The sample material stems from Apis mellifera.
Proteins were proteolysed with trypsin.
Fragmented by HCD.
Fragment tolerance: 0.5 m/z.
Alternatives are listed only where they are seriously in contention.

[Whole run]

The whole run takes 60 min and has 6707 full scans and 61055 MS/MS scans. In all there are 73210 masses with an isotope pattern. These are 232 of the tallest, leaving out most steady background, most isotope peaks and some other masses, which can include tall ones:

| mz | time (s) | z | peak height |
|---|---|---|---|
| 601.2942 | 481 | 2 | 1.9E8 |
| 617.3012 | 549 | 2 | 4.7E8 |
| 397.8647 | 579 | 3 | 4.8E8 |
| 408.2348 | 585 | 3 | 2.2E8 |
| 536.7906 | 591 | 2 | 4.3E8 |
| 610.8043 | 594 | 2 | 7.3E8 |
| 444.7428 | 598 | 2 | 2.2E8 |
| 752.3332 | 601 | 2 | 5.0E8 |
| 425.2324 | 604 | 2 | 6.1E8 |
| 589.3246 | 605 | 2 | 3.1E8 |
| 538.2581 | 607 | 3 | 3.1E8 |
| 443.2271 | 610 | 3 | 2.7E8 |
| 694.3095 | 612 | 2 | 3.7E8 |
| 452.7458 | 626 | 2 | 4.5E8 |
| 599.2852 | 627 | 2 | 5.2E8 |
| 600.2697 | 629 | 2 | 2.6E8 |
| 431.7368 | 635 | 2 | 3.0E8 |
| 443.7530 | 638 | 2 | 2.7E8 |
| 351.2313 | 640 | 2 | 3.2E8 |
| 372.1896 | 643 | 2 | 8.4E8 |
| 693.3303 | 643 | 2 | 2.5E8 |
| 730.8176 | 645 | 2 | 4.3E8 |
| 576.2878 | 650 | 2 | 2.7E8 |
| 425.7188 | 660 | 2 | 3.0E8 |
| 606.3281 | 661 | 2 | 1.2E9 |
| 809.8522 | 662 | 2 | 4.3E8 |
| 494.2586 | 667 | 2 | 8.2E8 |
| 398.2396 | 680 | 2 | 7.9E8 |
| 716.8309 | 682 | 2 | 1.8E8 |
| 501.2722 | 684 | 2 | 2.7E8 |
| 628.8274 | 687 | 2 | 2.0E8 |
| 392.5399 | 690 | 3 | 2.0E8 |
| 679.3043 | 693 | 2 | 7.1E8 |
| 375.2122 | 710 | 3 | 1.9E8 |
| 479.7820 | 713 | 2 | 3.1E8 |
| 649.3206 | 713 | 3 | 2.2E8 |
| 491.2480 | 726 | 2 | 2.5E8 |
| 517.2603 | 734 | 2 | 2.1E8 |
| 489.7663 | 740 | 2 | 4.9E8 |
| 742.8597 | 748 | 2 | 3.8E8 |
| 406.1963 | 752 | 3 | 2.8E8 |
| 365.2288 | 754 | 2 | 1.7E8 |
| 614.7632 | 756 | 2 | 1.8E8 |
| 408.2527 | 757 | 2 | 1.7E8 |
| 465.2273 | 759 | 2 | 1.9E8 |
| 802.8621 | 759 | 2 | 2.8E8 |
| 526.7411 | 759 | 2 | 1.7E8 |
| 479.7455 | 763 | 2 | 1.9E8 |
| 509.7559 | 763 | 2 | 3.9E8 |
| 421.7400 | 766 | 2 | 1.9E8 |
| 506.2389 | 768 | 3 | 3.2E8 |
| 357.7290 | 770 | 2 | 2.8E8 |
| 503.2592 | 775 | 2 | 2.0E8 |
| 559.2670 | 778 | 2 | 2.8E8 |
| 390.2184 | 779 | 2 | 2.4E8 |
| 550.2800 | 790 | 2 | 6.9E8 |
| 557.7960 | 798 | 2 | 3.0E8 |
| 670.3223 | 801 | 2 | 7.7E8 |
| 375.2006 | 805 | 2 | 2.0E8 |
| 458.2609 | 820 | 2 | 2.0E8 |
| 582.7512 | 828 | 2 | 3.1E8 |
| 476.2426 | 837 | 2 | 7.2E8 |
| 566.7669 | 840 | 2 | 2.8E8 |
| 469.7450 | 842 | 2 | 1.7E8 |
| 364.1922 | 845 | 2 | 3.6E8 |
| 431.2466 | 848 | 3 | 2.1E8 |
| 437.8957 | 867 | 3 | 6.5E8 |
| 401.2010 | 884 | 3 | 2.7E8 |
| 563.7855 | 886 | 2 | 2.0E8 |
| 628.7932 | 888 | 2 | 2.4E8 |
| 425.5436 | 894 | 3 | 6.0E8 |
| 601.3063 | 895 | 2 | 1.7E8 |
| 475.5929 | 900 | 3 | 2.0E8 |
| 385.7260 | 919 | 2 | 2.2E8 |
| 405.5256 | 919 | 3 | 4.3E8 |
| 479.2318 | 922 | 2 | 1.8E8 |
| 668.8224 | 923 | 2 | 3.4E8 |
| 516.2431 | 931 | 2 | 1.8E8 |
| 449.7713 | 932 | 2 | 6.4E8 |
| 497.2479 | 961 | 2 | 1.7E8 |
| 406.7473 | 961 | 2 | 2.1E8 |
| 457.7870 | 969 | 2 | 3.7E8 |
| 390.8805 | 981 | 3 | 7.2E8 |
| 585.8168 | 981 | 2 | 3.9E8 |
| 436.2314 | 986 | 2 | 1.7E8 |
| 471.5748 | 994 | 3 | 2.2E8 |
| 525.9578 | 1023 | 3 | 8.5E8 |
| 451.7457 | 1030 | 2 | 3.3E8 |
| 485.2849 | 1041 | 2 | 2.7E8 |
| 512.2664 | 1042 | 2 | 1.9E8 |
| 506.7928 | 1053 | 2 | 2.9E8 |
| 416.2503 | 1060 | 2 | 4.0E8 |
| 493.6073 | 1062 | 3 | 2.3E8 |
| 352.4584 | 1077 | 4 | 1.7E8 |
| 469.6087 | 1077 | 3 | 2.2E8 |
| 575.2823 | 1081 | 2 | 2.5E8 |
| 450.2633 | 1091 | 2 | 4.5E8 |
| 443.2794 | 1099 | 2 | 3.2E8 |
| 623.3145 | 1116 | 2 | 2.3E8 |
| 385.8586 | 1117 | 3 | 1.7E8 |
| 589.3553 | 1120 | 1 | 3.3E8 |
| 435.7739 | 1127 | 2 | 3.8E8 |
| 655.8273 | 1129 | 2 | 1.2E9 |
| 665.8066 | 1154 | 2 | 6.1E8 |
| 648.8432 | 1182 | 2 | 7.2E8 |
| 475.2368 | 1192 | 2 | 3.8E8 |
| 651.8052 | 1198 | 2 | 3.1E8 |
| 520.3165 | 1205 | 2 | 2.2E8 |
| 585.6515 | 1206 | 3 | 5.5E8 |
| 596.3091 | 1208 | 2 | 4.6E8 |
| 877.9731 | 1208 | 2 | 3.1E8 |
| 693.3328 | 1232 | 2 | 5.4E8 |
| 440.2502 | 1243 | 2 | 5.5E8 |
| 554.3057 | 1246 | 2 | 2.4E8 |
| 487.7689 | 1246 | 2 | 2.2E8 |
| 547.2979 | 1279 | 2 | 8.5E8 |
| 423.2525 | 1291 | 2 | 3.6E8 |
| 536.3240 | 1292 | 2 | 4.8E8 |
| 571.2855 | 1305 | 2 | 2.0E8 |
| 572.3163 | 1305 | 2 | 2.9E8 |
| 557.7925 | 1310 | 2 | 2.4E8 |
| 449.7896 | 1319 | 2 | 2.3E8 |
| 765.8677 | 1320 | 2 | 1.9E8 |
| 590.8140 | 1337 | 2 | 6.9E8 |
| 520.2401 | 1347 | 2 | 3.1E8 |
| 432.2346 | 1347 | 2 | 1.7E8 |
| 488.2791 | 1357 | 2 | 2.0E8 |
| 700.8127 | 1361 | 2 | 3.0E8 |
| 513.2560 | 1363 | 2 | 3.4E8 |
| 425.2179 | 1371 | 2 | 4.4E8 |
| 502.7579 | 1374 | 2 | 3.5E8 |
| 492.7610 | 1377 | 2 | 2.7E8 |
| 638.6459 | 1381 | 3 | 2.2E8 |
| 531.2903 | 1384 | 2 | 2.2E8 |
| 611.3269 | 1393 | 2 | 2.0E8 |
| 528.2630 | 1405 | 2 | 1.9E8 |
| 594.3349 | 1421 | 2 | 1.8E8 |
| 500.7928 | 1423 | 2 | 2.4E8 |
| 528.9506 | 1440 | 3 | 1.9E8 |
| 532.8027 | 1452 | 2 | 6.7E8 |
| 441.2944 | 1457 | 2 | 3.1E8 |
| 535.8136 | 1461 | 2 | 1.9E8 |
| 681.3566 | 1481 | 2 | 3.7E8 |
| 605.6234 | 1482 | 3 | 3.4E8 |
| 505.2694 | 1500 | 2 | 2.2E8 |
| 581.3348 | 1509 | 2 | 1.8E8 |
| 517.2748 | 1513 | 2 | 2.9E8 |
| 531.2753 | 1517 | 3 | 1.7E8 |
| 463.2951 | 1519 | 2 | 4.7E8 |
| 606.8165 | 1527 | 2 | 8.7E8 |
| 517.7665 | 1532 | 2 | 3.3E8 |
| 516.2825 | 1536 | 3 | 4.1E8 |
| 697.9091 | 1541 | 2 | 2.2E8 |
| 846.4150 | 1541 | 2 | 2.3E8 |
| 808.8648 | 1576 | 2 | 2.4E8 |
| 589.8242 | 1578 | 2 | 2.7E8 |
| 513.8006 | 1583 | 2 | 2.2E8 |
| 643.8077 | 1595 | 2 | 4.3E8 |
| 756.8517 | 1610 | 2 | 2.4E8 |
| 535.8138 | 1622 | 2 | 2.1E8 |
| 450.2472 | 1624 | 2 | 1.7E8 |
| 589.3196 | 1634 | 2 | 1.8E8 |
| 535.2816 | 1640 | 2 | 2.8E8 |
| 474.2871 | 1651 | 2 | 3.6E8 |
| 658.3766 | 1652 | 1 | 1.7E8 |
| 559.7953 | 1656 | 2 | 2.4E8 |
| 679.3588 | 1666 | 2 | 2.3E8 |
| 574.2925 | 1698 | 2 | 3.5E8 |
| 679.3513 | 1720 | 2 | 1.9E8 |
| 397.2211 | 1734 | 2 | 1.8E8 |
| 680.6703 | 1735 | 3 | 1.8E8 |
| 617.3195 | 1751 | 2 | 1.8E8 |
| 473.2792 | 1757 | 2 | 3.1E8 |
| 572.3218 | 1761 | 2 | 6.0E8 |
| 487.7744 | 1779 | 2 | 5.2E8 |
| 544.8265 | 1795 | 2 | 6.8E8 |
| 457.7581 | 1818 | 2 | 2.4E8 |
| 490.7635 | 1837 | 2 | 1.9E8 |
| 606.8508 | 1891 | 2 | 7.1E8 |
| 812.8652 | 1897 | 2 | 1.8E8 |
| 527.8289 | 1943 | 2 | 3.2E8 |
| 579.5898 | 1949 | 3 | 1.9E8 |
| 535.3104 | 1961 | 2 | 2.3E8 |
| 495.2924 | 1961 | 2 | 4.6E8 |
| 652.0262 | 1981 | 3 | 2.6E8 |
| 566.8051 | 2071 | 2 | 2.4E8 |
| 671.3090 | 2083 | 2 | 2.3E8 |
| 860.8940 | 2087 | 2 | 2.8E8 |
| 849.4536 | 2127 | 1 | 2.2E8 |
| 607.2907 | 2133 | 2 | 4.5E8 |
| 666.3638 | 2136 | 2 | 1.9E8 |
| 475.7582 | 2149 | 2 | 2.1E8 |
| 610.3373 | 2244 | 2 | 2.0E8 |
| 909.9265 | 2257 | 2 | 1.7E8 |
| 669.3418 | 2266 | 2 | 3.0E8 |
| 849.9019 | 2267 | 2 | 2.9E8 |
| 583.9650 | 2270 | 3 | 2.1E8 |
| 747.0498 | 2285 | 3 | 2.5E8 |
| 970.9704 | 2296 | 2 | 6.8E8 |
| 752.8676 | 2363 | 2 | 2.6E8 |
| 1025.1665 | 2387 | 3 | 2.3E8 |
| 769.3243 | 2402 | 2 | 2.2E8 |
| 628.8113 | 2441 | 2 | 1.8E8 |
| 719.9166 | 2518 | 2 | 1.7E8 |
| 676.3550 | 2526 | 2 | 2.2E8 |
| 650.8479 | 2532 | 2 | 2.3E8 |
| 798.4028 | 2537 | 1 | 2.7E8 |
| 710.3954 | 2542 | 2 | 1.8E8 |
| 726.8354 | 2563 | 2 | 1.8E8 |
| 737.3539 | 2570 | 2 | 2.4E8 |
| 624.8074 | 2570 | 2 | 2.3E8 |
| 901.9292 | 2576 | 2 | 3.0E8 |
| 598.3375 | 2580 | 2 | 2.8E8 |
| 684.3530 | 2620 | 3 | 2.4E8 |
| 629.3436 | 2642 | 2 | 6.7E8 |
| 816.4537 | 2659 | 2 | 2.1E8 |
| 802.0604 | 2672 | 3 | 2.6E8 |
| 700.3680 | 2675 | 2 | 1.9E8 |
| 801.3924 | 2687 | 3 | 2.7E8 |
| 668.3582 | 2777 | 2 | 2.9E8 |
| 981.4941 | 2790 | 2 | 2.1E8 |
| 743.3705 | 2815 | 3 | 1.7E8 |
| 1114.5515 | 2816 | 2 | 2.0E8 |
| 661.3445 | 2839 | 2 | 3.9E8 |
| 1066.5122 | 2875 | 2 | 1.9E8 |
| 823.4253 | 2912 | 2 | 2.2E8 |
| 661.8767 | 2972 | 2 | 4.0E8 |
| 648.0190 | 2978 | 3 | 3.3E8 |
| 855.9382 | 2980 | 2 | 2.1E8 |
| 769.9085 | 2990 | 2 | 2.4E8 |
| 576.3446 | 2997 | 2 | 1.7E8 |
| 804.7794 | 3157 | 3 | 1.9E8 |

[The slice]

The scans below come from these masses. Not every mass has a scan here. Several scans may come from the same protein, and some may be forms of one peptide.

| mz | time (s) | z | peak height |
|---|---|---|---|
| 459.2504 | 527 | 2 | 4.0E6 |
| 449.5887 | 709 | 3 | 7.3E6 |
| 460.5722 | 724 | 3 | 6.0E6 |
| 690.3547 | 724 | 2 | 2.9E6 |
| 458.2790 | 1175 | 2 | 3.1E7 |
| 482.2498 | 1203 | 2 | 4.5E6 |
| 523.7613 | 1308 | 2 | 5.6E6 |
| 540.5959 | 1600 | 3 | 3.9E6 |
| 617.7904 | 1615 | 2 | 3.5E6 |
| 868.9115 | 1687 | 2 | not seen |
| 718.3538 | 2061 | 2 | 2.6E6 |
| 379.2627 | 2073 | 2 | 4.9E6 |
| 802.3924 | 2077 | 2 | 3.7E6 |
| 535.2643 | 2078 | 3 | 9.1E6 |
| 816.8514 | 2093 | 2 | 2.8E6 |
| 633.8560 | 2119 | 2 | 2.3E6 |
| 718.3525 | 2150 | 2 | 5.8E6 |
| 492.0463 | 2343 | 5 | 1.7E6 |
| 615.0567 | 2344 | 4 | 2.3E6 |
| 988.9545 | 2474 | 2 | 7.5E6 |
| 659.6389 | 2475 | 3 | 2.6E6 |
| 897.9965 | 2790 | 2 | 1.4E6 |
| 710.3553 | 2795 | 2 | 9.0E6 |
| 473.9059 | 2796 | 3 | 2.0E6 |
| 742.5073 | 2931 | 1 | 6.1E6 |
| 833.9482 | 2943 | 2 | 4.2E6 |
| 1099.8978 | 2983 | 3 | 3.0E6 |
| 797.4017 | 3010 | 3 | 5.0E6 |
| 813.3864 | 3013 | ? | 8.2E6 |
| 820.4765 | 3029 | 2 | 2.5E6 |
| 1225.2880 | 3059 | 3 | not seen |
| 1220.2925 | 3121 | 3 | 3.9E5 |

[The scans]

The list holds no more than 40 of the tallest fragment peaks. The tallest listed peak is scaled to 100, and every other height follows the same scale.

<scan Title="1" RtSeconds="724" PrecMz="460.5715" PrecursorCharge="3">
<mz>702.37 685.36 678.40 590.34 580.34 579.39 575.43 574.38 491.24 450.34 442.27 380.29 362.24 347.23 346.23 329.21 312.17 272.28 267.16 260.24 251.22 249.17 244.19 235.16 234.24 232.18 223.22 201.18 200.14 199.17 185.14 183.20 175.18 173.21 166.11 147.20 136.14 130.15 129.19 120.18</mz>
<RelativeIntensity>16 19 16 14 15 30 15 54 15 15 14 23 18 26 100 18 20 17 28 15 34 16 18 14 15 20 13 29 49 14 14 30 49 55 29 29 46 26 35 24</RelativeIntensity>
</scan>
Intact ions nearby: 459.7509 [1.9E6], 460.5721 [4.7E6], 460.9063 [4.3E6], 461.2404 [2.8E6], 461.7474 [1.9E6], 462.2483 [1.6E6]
Putative peptide: AQIHEVQDLGNR
ID confidence: high, 99%
Protein: Lon protease homolog, mitochondrial (409459, A0A7M7IKX3)
Ion assignments:
y1 +R	175.18
y3 +GN	346.23
y5 +DL	574.38
y6 +Q	702.37
b2 +AQ	200.14
b4 +IH	450.34
b5 +E	579.39
b6 +V	678.40
y3-NH3	329.21
y4-NH3	442.27
y6-NH3	685.36
y5 isotope	575.43
b5 isotope	580.34

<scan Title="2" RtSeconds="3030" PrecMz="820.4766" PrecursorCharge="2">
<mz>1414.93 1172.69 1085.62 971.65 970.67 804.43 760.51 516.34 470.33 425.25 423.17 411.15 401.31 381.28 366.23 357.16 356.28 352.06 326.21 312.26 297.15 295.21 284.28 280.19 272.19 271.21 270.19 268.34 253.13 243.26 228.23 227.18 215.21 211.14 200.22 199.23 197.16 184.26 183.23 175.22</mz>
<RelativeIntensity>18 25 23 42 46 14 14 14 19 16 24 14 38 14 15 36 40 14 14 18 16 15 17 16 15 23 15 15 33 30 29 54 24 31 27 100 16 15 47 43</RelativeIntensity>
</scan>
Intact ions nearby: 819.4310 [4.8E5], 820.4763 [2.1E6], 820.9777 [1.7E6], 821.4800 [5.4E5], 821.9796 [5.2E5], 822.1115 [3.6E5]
Putative peptide: LIELSNPILMDLIR
ID confidence: high, 99%
Protein: Lon protease homolog, mitochondrial (409459, A0A7M7IKX3)
Ion assignments:
y1 +R	175.22
y3 +LI	401.31
y4 +D	516.34
y6 +LM	760.51
y8 +PI	970.67
b2 +LI	227.18
b3 +E	356.28
y2-H2O	270.19
y2-NH3	271.21
a2	199.23

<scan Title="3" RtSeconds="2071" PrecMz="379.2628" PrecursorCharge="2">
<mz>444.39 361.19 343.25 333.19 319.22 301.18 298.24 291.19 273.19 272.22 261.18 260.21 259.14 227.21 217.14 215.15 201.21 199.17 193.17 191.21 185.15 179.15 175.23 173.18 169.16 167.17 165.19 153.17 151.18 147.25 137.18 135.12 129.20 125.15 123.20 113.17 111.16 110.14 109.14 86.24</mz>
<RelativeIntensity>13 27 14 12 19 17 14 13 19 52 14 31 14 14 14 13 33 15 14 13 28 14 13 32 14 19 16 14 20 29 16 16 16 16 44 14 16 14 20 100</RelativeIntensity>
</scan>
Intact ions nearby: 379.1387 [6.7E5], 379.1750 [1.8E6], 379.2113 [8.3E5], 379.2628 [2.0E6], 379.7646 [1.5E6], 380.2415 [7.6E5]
Putative peptide: LSLALLK
ID confidence: fairly high, 90%
Protein: Lon protease homolog, mitochondrial (409459, A0A7M7IKX3)
Ion assignments:
y1 +K	147.25
y2 +L	260.21
y4 +AL	444.39
b2 +LS	201.21
y1-H2O	129.20
a2	173.18

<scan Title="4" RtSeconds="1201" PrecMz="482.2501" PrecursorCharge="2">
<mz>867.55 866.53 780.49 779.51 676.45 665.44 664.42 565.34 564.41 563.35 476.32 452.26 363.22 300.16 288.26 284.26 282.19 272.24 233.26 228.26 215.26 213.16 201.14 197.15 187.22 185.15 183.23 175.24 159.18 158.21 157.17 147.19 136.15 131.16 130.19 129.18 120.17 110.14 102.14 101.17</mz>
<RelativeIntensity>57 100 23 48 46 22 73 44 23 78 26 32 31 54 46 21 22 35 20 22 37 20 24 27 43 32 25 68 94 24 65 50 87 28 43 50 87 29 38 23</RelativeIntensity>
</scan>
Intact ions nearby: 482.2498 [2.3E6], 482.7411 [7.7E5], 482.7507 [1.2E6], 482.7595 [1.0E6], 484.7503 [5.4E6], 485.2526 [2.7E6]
Putative peptide: TGELSLMGR
ID confidence: high, 99%
Protein: Lon protease homolog, mitochondrial (409459, A0A7M7IKX3)
Ion assignments:
y1 +R	175.24
y3 +MG	363.22
y4 +L	476.32
y5 +S	563.35
y5^2+	282.19
y6 +L	676.45
b2 +TG	159.18
b3 +E	288.26
y1-H2O	157.17
y5 isotope	564.41

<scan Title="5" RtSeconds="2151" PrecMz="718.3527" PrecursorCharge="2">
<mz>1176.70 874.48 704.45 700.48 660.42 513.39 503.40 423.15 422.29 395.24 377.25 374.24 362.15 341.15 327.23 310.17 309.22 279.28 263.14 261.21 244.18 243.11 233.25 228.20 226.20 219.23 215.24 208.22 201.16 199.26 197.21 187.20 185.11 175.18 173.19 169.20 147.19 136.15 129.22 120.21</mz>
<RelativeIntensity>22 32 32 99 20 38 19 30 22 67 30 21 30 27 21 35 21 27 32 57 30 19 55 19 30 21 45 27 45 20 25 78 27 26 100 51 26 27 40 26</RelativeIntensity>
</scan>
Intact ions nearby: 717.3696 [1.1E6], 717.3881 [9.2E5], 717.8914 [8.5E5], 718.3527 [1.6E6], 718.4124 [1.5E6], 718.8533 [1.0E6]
Putative peptide: TVM(ox)DVLEEELNK
ID confidence: high, 99%
Protein: Lon protease homolog, mitochondrial (409459, A0A7M7IKX3)
Ion assignments:
y1 +K	147.19
y2 +N	261.21
y3 +L	374.24
y4 +E	503.40
y7 +LEE	874.48
b2 +TV	201.16
y1-H2O	129.22
y2-H2O	243.11
y2-NH3	244.18
a2	173.19

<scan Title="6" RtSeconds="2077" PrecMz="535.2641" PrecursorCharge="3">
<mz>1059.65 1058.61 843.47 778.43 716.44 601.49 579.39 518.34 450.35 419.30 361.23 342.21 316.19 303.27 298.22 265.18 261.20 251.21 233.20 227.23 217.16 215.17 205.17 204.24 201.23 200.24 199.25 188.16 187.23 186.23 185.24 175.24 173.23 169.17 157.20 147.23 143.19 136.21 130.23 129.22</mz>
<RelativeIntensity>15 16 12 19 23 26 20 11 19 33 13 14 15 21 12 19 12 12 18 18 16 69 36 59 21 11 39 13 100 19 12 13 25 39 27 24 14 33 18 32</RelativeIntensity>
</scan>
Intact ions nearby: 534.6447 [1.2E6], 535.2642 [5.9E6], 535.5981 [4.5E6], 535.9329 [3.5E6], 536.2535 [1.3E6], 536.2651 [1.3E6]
Putative peptide: VDVTMDNLHEFVGK
ID confidence: high, 99%
Protein: Lon protease homolog, mitochondrial (409459, A0A7M7IKX3)
Ion assignments:
y1 +K	147.23
y2 +G	204.24
y3 +V	303.27
y4 +F	450.35
y5 +E	579.39
y6 +H	716.44
y9 +DNL	1058.61
b2 +VD	215.17
y1-H2O	129.22
y2-H2O	186.23
a2	187.23
a5	518.34

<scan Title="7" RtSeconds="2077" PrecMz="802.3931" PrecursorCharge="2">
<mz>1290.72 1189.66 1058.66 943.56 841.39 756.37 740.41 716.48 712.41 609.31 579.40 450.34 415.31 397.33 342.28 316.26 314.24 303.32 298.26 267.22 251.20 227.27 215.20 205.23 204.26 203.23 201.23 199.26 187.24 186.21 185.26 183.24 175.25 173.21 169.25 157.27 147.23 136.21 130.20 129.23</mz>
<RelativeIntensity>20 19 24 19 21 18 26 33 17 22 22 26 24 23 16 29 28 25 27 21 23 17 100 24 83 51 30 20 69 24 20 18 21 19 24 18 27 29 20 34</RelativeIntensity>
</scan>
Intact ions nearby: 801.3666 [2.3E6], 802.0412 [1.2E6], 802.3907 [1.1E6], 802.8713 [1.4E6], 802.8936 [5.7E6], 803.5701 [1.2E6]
Same neutral mass as scan 6, in a different charge state and at about the same time. Recurring here: that scan's b2, y1, y2, y3, y4, y5, y6 and y9.
Putative peptide: VDVTMDNLHEFVGK
ID confidence: high, 99%
Protein: Lon protease homolog, mitochondrial (409459, A0A7M7IKX3)
Ion assignments:
y1 +K	147.23
y2 +G	204.26
y3 +V	303.32
y4 +F	450.34
y5 +E	579.40
y6 +H	716.48
y8 +NL	943.56
y9 +D	1058.66
y10 +M	1189.66
y11 +T	1290.72
b2 +VD	215.20
b3 +V	314.24
b4 +T	415.31
y1-H2O	129.23
y2-H2O	186.21
b4-H2O	397.33
a2	187.24

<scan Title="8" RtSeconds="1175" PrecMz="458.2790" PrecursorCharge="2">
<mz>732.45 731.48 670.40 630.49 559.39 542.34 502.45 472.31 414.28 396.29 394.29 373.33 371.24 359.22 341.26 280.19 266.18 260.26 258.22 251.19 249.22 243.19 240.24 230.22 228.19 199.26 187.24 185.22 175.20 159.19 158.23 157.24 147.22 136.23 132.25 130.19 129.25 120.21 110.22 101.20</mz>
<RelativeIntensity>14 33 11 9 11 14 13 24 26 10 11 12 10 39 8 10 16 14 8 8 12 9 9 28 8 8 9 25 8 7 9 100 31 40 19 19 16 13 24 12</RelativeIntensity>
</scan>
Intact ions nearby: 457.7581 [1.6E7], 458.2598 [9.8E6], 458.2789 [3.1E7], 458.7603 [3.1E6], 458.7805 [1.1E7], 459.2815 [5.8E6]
Putative peptide: ALTQELIK
ID confidence: high, 99%
Protein: Lon protease homolog, mitochondrial (409459, A0A7M7IKX3)
Ion assignments:
y1 +K	147.22
y2 +I	260.26
y3 +L	373.33
y4 +E	502.45
y5 +Q	630.49
y6 +T	731.48
b2 +AL	185.22
b4 +TQ	414.28
y1-H2O	129.25
y2-NH3	243.19
b4-H2O	396.29
a2	157.24
a3	258.22
y6 isotope	732.45

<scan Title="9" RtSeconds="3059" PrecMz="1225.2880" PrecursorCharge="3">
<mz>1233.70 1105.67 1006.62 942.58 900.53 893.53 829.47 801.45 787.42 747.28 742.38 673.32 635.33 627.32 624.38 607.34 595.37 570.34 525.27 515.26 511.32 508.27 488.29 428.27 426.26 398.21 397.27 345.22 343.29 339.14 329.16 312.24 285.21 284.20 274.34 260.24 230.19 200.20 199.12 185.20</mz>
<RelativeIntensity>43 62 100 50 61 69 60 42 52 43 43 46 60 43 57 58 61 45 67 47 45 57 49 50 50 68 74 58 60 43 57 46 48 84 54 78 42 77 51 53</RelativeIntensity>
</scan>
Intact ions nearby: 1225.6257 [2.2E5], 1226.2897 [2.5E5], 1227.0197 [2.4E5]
Putative peptide: VVDNPVYLSDLGAALTGADAQELQQVLEEM(ox)DILK
ID confidence: fairly high, 90%
Protein: Lon protease homolog, mitochondrial (409459, A0A7M7IKX3)
Ion assignments:
y2 +LK	260.24
y4 +DI	488.29
y5 +M(ox)	635.33
y7 +EE	893.53
y8 +L	1006.62
y9 +V	1105.67
y10 +Q	1233.70
b2 +VV	199.12
b4 +DN	428.27
b5 +P	525.27
b6 +V	624.38
b7 +Y	787.42
b8 +L	900.53

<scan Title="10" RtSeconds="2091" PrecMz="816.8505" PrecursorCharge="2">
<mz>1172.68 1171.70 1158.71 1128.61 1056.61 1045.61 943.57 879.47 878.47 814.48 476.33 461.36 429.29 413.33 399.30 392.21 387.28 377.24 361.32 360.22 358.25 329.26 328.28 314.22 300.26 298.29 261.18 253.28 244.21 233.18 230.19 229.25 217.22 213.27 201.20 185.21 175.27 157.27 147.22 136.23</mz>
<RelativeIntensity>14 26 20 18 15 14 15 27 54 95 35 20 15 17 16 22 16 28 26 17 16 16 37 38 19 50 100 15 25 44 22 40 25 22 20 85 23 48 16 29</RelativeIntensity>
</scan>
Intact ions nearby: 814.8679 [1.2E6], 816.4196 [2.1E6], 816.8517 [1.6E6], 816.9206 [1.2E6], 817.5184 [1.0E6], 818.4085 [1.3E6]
Putative peptide: MEMIDMSGYVAEEK
ID confidence: fairly high, 90%
Protein: Lon protease homolog, mitochondrial (409459, A0A7M7IKX3)
Ion assignments:
y1 +K	147.22
y4 +AEE	476.33
y10	1128.61
b2 +ME	261.18
b3 +M	392.21
y3-H2O	387.28
a2	233.18
Imm-Y	136.23

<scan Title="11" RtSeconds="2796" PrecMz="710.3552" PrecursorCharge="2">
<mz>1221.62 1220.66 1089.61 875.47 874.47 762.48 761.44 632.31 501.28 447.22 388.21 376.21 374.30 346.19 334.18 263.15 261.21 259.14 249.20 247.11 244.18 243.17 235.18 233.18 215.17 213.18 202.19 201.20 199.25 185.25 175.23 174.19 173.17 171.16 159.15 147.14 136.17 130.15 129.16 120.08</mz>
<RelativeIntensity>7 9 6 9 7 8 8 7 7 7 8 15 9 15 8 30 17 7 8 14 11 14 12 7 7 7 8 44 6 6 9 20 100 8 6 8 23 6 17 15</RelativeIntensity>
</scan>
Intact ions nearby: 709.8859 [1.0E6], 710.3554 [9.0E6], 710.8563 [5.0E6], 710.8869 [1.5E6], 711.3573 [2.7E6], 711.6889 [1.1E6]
Relative to scan 5, the neutral mass is about 16.00 Da lighter. The peaks in common include that scan's b2, y1, y2, y3 and y7.
Putative peptide: TVMDVLEEELNK
ID confidence: high, 99%
Protein: Lon protease homolog, mitochondrial (409459, A0A7M7IKX3)
Ion assignments:
y1 +K	147.14
y2 +N	261.21
y3 +L	374.30
y5 +EE	632.31
y6 +E	761.44
y7 +L	874.47
b2 +TV	201.20
b4 +MD	447.22
y1-H2O	129.16
y2-H2O	243.17
a2	173.17

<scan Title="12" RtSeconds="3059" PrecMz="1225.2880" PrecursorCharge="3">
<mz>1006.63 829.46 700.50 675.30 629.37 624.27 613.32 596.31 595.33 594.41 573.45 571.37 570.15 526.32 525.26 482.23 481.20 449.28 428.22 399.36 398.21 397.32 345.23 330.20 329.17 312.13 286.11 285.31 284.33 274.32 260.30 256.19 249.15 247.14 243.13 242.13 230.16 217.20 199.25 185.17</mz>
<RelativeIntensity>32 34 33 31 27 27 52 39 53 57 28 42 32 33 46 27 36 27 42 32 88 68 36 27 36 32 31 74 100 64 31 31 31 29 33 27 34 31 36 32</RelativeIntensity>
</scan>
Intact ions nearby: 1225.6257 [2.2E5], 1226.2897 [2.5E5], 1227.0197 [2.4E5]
Same precursor as scan 9 and at about the same time. Recurring here: scan 9's b2, b4, b5, b6, y2 and y8.
Putative peptide: VVDNPVYLSDLGAALTGADAQELQQVLEEM(ox)DILK
ID confidence: low, 60%
Protein: Lon protease homolog, mitochondrial (409459, A0A7M7IKX3), if the peptide is right
Ion assignments:
y2 +LK	260.30
y8	1006.63
b2 +VV	199.25
b4 +DN	428.22
b5 +P	525.26
b6 +V	624.27
y2-H2O	242.13

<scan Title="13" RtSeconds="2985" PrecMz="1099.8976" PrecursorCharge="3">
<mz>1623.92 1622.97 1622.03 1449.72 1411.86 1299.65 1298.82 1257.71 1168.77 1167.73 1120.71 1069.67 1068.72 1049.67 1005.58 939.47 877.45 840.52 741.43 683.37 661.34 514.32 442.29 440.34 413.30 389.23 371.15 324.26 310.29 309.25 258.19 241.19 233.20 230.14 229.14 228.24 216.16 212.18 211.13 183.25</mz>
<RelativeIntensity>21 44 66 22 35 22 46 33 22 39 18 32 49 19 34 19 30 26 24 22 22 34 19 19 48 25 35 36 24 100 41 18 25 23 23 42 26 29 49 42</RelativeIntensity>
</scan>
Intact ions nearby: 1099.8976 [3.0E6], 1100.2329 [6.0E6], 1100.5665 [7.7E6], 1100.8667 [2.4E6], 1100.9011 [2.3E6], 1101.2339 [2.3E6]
Putative peptide: LNPPNPPDSTAQTNTQPLLMVEVVNITHEK
ID confidence: fairly high, 90%
Protein: Lon protease homolog, mitochondrial (409459, A0A7M7IKX3)
Ion assignments:
y3 +HEK	413.30
y4 +T	514.32
y6 +NI	741.43
y7 +V	840.52
y8 +V	939.47
y9 +E	1068.72
y10 +V	1167.73
y11 +M	1298.82
y12 +L	1411.86
y14 +PL	1622.03
b2 +LN	228.24
a10	1005.58
y9 isotope	1069.67
y10 isotope	1168.77
y11 isotope	1299.65
y14 isotope	1622.97

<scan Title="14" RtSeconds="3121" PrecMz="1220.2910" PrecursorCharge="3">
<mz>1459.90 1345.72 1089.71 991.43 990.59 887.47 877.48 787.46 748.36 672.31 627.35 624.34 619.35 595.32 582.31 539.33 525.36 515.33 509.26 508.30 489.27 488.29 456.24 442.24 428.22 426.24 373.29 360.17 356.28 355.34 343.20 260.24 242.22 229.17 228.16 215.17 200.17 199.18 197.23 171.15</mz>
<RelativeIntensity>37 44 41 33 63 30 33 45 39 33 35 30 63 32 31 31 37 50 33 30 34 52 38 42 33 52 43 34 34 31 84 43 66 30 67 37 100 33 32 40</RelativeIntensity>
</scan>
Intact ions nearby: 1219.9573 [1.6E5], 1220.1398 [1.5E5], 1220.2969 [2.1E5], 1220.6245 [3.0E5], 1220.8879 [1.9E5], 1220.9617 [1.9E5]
Putative peptide: VVDNPVYLSDLGAALTGADAQELQQVLEEMDILK picked at isotope +1
ID confidence: fairly high, 90%
Protein: Lon protease homolog, mitochondrial (409459, A0A7M7IKX3)
Ion assignments:
y2 +LK	260.24
y3 +I	373.29
y4 +D	488.29
y5 +M	619.35
y6 +E	748.36
y7 +E	877.48
y8 +L	990.59
y9 +V	1089.71
y11 +QQ	1345.72
b2 +VV	199.18
b4 +DN	428.22
b5 +P	525.36
b6 +V	624.34
b7 +Y	787.46
y2-H2O	242.22
y3-H2O	355.34
b5-NH3	508.30
a2	171.15
y8 isotope	991.43

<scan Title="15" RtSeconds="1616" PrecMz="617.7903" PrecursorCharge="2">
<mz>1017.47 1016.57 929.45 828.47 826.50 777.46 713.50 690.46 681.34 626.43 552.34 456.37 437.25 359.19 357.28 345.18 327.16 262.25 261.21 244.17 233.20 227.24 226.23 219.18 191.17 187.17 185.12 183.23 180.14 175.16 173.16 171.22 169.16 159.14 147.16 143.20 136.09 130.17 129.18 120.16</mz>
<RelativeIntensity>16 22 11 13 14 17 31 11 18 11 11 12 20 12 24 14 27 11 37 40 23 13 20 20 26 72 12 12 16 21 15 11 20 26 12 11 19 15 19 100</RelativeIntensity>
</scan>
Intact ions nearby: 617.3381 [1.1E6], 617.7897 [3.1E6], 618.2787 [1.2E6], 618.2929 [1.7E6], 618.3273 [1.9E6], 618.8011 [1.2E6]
Putative peptide: FASTFEDVYR
ID confidence: high, 99%
Protein: Lon protease homolog, mitochondrial (409459, A0A7M7IKX3)
Ion assignments:
y1 +R	175.16
y3 +VY	437.25
y4 +D	552.34
y5 +E	681.34
y6 +F	828.47
y7 +T	929.45
y8 +S	1016.57
b2 +FA	219.18
a2	191.17
Imm-Y	136.09
y8 isotope	1017.47

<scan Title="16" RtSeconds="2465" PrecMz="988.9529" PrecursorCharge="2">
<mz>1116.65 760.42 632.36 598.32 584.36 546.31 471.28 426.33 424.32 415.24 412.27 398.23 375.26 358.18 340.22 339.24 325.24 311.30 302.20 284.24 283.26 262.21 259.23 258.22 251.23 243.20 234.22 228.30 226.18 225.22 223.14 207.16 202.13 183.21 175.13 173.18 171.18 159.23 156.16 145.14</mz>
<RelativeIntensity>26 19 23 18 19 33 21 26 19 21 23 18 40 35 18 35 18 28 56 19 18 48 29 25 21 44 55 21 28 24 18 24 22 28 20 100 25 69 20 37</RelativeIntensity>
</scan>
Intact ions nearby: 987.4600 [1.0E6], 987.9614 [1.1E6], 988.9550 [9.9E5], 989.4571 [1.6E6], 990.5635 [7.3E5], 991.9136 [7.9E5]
Putative peptide: NFLNQEDPSNSFLIDSH
ID confidence: high, 99%
Protein: Lon protease homolog, mitochondrial (409459, A0A7M7IKX3)
Ion assignments:
y1 +H	156.16
y2 +S	243.20
y3 +D	358.18
y5 +LI	584.36
y10	1116.65
b2 +NF	262.21
b3 +L	375.26
y2-H2O	225.22
y2-NH3	226.18
a2	234.22
y4 or b4-H2O	471.28

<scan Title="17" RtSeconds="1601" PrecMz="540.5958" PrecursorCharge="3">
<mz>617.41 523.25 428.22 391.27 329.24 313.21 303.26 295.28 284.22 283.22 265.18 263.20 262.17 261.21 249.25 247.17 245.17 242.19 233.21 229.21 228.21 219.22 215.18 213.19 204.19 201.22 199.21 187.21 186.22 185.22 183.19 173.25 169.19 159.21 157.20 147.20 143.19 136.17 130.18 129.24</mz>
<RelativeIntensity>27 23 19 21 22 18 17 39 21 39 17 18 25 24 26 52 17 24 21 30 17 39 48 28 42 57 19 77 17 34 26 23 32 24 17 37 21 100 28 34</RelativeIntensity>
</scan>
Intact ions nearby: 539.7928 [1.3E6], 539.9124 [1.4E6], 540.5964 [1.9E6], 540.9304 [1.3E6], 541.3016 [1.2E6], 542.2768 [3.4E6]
Relative to scan 7, this peptide measures about 15.99 Da heavier. Recurring here: scan 7's b2, y1, y2 and y3.
Putative peptide: VDVTM(ox)DNLHEFVGK
ID confidence: medium, 65%
Protein: Lon protease homolog, mitochondrial (409459, A0A7M7IKX3), if the peptide is right
Ion assignments:
y1 +K	147.20
y2 +G	204.19
y3 +V	303.26
b2 +VD	215.18
y1-H2O	129.24
a2	187.21

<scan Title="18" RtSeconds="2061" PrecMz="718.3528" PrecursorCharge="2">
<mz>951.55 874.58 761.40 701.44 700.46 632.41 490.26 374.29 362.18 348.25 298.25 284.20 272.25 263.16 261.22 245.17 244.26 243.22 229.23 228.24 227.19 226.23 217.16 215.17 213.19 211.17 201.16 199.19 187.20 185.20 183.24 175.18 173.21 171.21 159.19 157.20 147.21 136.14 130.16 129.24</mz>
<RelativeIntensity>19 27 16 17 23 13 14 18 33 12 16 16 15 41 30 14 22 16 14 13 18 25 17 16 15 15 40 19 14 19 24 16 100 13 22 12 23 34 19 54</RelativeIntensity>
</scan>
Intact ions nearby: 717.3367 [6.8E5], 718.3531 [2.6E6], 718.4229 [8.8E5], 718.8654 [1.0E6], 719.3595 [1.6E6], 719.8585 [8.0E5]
The same precursor as scan 5. The peaks in common include that scan's b2, y1, y2, y3 and y7.
Putative peptide: TVM(ox)DVLEEELNK
ID confidence: high, 99%
Protein: Lon protease homolog, mitochondrial (409459, A0A7M7IKX3)
Ion assignments:
y1 +K	147.21
y2 +N	261.22
y3 +L	374.29
y5 +EE	632.41
y6 +E	761.40
y7 +L	874.58
b2 +TV	201.16
b3 +M(ox)	348.25
y1-H2O	129.24
y2-H2O	243.22
b2-H2O	183.24
a2	173.21

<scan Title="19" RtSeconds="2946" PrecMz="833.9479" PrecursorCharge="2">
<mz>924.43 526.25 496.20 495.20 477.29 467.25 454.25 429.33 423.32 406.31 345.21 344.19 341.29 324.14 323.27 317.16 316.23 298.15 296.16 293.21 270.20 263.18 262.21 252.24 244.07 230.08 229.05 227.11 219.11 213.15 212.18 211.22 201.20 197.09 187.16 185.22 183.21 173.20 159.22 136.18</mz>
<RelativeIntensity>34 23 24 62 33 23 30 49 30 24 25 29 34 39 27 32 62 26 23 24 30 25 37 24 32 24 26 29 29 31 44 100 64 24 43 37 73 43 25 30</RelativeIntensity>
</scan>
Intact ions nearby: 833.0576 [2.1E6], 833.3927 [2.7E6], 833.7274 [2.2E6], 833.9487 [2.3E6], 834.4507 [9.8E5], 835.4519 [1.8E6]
Putative peptide: none found

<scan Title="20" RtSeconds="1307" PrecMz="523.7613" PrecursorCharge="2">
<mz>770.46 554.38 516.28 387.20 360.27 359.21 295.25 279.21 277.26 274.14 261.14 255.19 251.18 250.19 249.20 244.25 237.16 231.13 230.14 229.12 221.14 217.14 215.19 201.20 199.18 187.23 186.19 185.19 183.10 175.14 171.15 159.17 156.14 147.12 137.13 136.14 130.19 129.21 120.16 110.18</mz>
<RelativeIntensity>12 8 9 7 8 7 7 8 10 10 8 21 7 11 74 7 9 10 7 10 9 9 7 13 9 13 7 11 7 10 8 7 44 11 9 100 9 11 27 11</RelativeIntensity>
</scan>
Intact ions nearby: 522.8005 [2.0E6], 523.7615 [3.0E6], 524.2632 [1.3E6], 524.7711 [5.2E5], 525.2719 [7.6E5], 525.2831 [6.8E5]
Putative peptide: YITDGLEVH
ID confidence: high, 98%
Protein: Lon protease homolog, mitochondrial (409459, A0A7M7IKX3)
Ion assignments:
y1 +H	156.14
y2 +V	255.19
y5 +GLE	554.38
y7 +TD	770.46
b2 +YI	277.26
y2-H2O	237.16
b3-H2O	360.27
a2	249.20
Imm-H	110.18

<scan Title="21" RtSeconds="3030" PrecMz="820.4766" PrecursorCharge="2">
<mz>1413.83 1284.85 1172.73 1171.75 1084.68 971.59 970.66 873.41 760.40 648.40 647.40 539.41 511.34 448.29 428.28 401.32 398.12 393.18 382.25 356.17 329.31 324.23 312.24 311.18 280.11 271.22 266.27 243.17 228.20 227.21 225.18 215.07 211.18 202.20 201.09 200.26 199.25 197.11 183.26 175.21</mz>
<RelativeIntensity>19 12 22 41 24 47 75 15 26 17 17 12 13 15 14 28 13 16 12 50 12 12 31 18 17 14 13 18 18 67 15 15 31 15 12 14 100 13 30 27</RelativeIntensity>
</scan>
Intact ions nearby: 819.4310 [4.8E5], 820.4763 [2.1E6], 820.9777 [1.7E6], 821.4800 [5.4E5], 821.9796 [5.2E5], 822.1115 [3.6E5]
The same precursor as scan 2 and at about the same time. Shared peaks include that scan's b2, b3, y1, y3, y6 and y8.
Putative peptide: LIELSNPILMDLIR
ID confidence: high, 99%
Protein: Lon protease homolog, mitochondrial (409459, A0A7M7IKX3)
Ion assignments:
y1 +R	175.21
y3 +LI	401.32
y5 +MD	647.40
y6 +L	760.40
y8 +PI	970.66
y9 +N	1084.68
y10 +S	1171.75
y11 +L	1284.85
y12 +E	1413.83
b2 +LI	227.21
b3 +E	356.17
y2-NH3	271.22
y7-H2O^2+	428.28
a2	199.25
y8 isotope	971.59
y10 isotope	1172.73

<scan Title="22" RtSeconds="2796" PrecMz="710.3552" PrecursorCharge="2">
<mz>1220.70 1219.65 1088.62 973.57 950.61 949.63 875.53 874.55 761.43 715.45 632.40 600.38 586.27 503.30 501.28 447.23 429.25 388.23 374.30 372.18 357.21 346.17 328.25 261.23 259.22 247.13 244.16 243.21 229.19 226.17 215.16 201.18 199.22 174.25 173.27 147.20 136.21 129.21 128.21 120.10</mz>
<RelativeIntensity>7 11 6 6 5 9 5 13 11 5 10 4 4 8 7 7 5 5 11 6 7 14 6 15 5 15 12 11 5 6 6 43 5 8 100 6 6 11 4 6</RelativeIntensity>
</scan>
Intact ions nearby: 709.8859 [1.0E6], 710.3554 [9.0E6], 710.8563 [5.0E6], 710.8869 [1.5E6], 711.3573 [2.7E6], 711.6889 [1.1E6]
The same precursor as scan 11 and at about the same time. Shared peaks include that scan's b2, b4, y1, y2, y3, y5, y6 and y7.
Putative peptide: TVMDVLEEELNK
ID confidence: high, 99%
Protein: Lon protease homolog, mitochondrial (409459, A0A7M7IKX3)
Ion assignments:
y1 +K	147.20
y2 +N	261.23
y3 +L	374.30
y4 +E	503.30
y5 +E	632.40
y6 +E	761.43
y7 +L	874.55
y8 +V	973.57
y9 +D	1088.62
y10 +M	1219.65
b2 +TV	201.18
b4 +MD	447.23
y1-H2O	129.21
y2-H2O	243.21
y2-NH3	244.16
y3-NH3	357.21
b4-H2O	429.25
a2	173.27
y7 isotope	875.53
y10 isotope	1220.70

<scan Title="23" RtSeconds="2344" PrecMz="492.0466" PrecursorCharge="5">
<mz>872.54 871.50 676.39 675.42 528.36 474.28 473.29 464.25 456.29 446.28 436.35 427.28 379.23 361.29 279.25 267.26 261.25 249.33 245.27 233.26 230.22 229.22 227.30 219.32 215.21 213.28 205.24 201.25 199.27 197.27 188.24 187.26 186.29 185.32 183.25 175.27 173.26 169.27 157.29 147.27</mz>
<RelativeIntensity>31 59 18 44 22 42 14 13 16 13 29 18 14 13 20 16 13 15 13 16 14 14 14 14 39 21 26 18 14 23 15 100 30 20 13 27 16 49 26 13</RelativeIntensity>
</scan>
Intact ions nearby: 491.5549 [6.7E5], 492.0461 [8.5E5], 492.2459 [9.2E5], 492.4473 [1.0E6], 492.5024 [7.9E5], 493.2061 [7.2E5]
Putative peptide: VDVTMDNLHEFVGKPVFTHDR
ID confidence: fairly high, 90%
Protein: Lon protease homolog, mitochondrial (409459, A0A7M7IKX3)
Ion assignments:
y1 +R	175.27
y3 +HD	427.28
y4 +T	528.36
y5 +F	675.42
y7 +PV	871.50
y7^2+	436.35
b2 +VD	215.21
b2-H2O	197.27
a2	187.26
y5 isotope	676.39
y7 isotope	872.54

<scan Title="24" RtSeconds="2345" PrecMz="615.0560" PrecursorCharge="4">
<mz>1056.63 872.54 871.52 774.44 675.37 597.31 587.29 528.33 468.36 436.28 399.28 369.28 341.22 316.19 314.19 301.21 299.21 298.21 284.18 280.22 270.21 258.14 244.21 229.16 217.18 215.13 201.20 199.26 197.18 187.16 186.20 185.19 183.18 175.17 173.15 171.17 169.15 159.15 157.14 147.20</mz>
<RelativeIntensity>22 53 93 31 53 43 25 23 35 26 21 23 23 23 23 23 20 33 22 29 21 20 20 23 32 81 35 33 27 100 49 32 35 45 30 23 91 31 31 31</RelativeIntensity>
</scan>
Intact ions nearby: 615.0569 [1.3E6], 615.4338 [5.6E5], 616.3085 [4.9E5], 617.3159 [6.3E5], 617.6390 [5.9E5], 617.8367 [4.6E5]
Putative peptide: VDVTMDNLHEFVGKPVFTHDR picked at isotope +1
ID confidence: fairly high, 90%
Protein: Lon protease homolog, mitochondrial (409459, A0A7M7IKX3)
Ion assignments:
y1 +R	175.17
y4 +THD	528.33
y5 +F	675.37
y6 +V	774.44
y7 +P	871.52
y7^2+	436.28
y9 +GK	1056.63
b2 +VD	215.13
b3 +V	314.19
y1-H2O	157.14
b2-H2O	197.18
a2	187.16
y7 isotope	872.54

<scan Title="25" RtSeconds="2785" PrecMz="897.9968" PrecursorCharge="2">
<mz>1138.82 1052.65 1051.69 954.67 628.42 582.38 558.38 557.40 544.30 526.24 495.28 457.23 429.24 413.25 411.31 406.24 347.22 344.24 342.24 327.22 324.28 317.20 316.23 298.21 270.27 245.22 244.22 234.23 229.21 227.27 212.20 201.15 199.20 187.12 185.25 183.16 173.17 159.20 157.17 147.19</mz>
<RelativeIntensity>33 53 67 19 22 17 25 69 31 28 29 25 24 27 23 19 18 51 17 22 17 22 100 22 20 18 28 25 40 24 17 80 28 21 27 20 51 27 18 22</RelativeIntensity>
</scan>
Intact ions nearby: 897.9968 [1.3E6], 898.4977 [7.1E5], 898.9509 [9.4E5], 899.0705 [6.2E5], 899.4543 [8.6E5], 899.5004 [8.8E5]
Putative peptide: SLDLDISPPQTAPLLSK
ID confidence: high, 99%
Protein: Lon protease homolog, mitochondrial (409459, A0A7M7IKX3)
Ion assignments:
y1 +K	147.19
y2 +S	234.23
y3 +L	347.22
y5 +PL	557.40
y6 +A	628.42
y9 +PQT	954.67
y10 +P	1051.69
y11 +S	1138.82
b2 +SL	201.15
b3 +D	316.23
b4 +L	429.24
b5 +D	544.30
b2-H2O	183.16
b3-H2O	298.21
b4-H2O	411.31
b5-H2O	526.24
a2	173.17
y5 isotope	558.38
y10 isotope	1052.65

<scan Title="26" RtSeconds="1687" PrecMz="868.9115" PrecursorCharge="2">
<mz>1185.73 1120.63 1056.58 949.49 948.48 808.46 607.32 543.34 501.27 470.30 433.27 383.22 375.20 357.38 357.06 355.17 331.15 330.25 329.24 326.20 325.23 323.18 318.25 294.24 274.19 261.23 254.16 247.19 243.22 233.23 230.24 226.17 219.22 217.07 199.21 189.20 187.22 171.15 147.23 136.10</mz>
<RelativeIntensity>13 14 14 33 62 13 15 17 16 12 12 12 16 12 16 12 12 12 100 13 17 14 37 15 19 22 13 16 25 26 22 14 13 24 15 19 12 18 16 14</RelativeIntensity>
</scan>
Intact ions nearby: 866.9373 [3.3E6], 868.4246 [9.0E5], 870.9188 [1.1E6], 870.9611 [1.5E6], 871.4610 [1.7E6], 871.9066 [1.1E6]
Putative peptide: SEGTLEFTGHLGDVM(ox)K
ID confidence: fairly high, 90%
Protein: Lon protease homolog, mitochondrial (409459, A0A7M7IKX3)
Ion assignments:
y1 +K	147.23
y2 +M(ox)	294.24
y10	1120.63
b2 +SE	217.07
b3 +G	274.19
b4 +T	375.20
b2-H2O	199.21
b5-H2O	470.30
a2	189.20

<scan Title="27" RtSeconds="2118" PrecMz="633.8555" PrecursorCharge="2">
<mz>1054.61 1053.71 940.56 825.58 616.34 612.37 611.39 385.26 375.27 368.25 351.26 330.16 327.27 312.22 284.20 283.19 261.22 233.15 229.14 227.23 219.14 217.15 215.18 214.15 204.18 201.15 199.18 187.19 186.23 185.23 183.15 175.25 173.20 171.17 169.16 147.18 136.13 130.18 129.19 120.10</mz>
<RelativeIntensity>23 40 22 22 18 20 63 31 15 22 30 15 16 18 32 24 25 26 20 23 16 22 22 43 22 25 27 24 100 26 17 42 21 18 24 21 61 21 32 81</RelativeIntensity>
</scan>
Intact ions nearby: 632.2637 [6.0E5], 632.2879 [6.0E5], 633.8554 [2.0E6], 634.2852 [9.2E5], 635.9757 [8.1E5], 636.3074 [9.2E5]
Putative peptide: NVIDTIPEPLR
ID confidence: high, 99%
Protein: Lon protease homolog, mitochondrial (409459, A0A7M7IKX3)
Ion assignments:
y1 +R	175.25
y3 +PL	385.26
y5 +PE	611.39
y7 +TI	825.58
y8 +D	940.56
y9 +I	1053.71
b2 +NV	214.15
b3 +I	327.27
y3-NH3	368.25
a2	186.23
y5 isotope	612.37
y9 isotope	1054.61

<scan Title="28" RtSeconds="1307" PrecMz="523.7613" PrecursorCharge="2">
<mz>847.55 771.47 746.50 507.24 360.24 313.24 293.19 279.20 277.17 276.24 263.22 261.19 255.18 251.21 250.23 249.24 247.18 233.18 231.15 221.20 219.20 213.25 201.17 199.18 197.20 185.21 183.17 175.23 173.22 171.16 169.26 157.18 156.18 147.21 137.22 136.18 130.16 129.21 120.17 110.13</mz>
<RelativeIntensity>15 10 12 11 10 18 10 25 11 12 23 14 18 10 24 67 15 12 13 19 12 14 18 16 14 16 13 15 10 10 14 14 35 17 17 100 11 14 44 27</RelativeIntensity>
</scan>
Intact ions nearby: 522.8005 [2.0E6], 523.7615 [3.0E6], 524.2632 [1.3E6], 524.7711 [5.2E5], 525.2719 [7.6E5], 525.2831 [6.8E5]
Putative peptide: YITDGLEVH
ID confidence: medium, 70%
Protein: Lon protease homolog, mitochondrial (409459, A0A7M7IKX3), if the peptide is right
Ion assignments:
y1 +H	156.18
y2 +V	255.18
b3-H2O	360.24
a2 or y4^2+	249.24
Imm-H	110.13

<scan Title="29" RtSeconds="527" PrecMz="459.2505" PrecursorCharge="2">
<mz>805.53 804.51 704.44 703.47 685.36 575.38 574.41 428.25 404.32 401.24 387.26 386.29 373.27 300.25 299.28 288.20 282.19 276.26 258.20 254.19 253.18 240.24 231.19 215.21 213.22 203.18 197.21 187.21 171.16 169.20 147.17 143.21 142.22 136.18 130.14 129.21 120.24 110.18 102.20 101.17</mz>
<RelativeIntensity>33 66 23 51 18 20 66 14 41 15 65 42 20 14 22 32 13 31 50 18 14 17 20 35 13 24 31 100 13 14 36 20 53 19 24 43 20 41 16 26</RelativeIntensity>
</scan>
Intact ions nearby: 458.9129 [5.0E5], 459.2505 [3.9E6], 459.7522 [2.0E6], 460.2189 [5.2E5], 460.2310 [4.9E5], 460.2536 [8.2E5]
Putative peptide: ITEGIQEK
ID confidence: high, 99%
Protein: Lon protease homolog, mitochondrial (409459, A0A7M7IKX3)
Ion assignments:
y1 +K	147.17
y2 +E	276.26
y3 +Q	404.32
y5 +GI	574.41
y6 +E	703.47
y7 +T	804.51
b2 +IT	215.21
b4 +EG	401.24
y1-H2O	129.21
y6-H2O	685.36
b2-H2O	197.21
a2	187.21
a4	373.27
y5 isotope	575.38
y6 isotope	704.44
y7 isotope	805.53

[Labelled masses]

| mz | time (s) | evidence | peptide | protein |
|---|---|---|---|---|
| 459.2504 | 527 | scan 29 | ITEGIQEK | Lon protease homolog, mitochondrial (A0A7M7IKX3) |
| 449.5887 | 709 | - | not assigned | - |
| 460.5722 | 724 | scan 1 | AQIHEVQDLGNR | Lon protease homolog, mitochondrial (A0A7M7IKX3) |
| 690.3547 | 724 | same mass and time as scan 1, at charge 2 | AQIHEVQDLGNR | Lon protease homolog, mitochondrial (A0A7M7IKX3) |
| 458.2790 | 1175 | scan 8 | ALTQELIK | Lon protease homolog, mitochondrial (A0A7M7IKX3) |
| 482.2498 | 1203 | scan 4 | TGELSLMGR | Lon protease homolog, mitochondrial (A0A7M7IKX3) |
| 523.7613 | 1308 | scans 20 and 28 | YITDGLEVH | Lon protease homolog, mitochondrial (A0A7M7IKX3) |
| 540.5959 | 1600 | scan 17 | VDVTM(ox)DNLHEFVGK (uncertain) | Lon protease homolog, mitochondrial (A0A7M7IKX3), if the peptide is right |
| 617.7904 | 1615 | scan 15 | FASTFEDVYR | Lon protease homolog, mitochondrial (A0A7M7IKX3) |
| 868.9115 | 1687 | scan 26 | SEGTLEFTGHLGDVM(ox)K | Lon protease homolog, mitochondrial (A0A7M7IKX3) |
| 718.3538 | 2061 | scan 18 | TVM(ox)DVLEEELNK | Lon protease homolog, mitochondrial (A0A7M7IKX3) |
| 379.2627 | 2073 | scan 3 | LSLALLK | Lon protease homolog, mitochondrial (A0A7M7IKX3) |
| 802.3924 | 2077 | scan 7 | VDVTMDNLHEFVGK | Lon protease homolog, mitochondrial (A0A7M7IKX3) |
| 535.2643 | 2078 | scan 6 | VDVTMDNLHEFVGK | Lon protease homolog, mitochondrial (A0A7M7IKX3) |
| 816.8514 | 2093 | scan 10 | MEMIDMSGYVAEEK | Lon protease homolog, mitochondrial (A0A7M7IKX3) |
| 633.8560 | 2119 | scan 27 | NVIDTIPEPLR | Lon protease homolog, mitochondrial (A0A7M7IKX3) |
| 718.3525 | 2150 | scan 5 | TVM(ox)DVLEEELNK | Lon protease homolog, mitochondrial (A0A7M7IKX3) |
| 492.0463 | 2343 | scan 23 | VDVTMDNLHEFVGKPVFTHDR | Lon protease homolog, mitochondrial (A0A7M7IKX3) |
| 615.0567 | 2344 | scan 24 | VDVTMDNLHEFVGKPVFTHDR picked at isotope +1 | Lon protease homolog, mitochondrial (A0A7M7IKX3) |
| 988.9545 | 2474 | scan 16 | NFLNQEDPSNSFLIDSH | Lon protease homolog, mitochondrial (A0A7M7IKX3) |
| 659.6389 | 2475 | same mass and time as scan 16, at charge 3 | NFLNQEDPSNSFLIDSH | Lon protease homolog, mitochondrial (A0A7M7IKX3) |
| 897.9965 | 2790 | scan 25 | SLDLDISPPQTAPLLSK | Lon protease homolog, mitochondrial (A0A7M7IKX3) |
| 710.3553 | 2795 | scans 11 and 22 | TVMDVLEEELNK | Lon protease homolog, mitochondrial (A0A7M7IKX3) |
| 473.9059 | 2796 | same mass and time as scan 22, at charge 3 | TVMDVLEEELNK | Lon protease homolog, mitochondrial (A0A7M7IKX3) |
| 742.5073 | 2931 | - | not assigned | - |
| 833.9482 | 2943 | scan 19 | not assigned | - |
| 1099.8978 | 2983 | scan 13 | LNPPNPPDSTAQTNTQPLLMVEVVNITHEK | Lon protease homolog, mitochondrial (A0A7M7IKX3) |
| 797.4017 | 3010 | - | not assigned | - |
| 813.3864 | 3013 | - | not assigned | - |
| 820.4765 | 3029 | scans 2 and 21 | LIELSNPILMDLIR | Lon protease homolog, mitochondrial (A0A7M7IKX3) |
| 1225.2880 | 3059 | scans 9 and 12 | VVDNPVYLSDLGAALTGADAQELQQVLEEM(ox)DILK | Lon protease homolog, mitochondrial (A0A7M7IKX3) |
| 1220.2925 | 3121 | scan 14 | VVDNPVYLSDLGAALTGADAQELQQVLEEMDILK picked at isotope +1 | Lon protease homolog, mitochondrial (A0A7M7IKX3) |

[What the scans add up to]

- Scans 1, 2, 3, 4, 5, 6, 7, 8, 9, 10, 11, 13, 14, 15, 16, 18, 20, 21, 22, 23, 24, 25, 26, 27 and 29: 18 peptides of Lon protease homolog, mitochondrial (409459, A0A7M7IKX3). These scans cover residues 129-142, 180-191, 276-283, 288-317, 326-333, 359-392, 396-402, 468-479, 675-685, 688-701, 770-790, 828-843, 855-871, 912-920, 958-976 and 993-1009 of its 1012 residues. Scans 12, 17 and 28 may belong here too.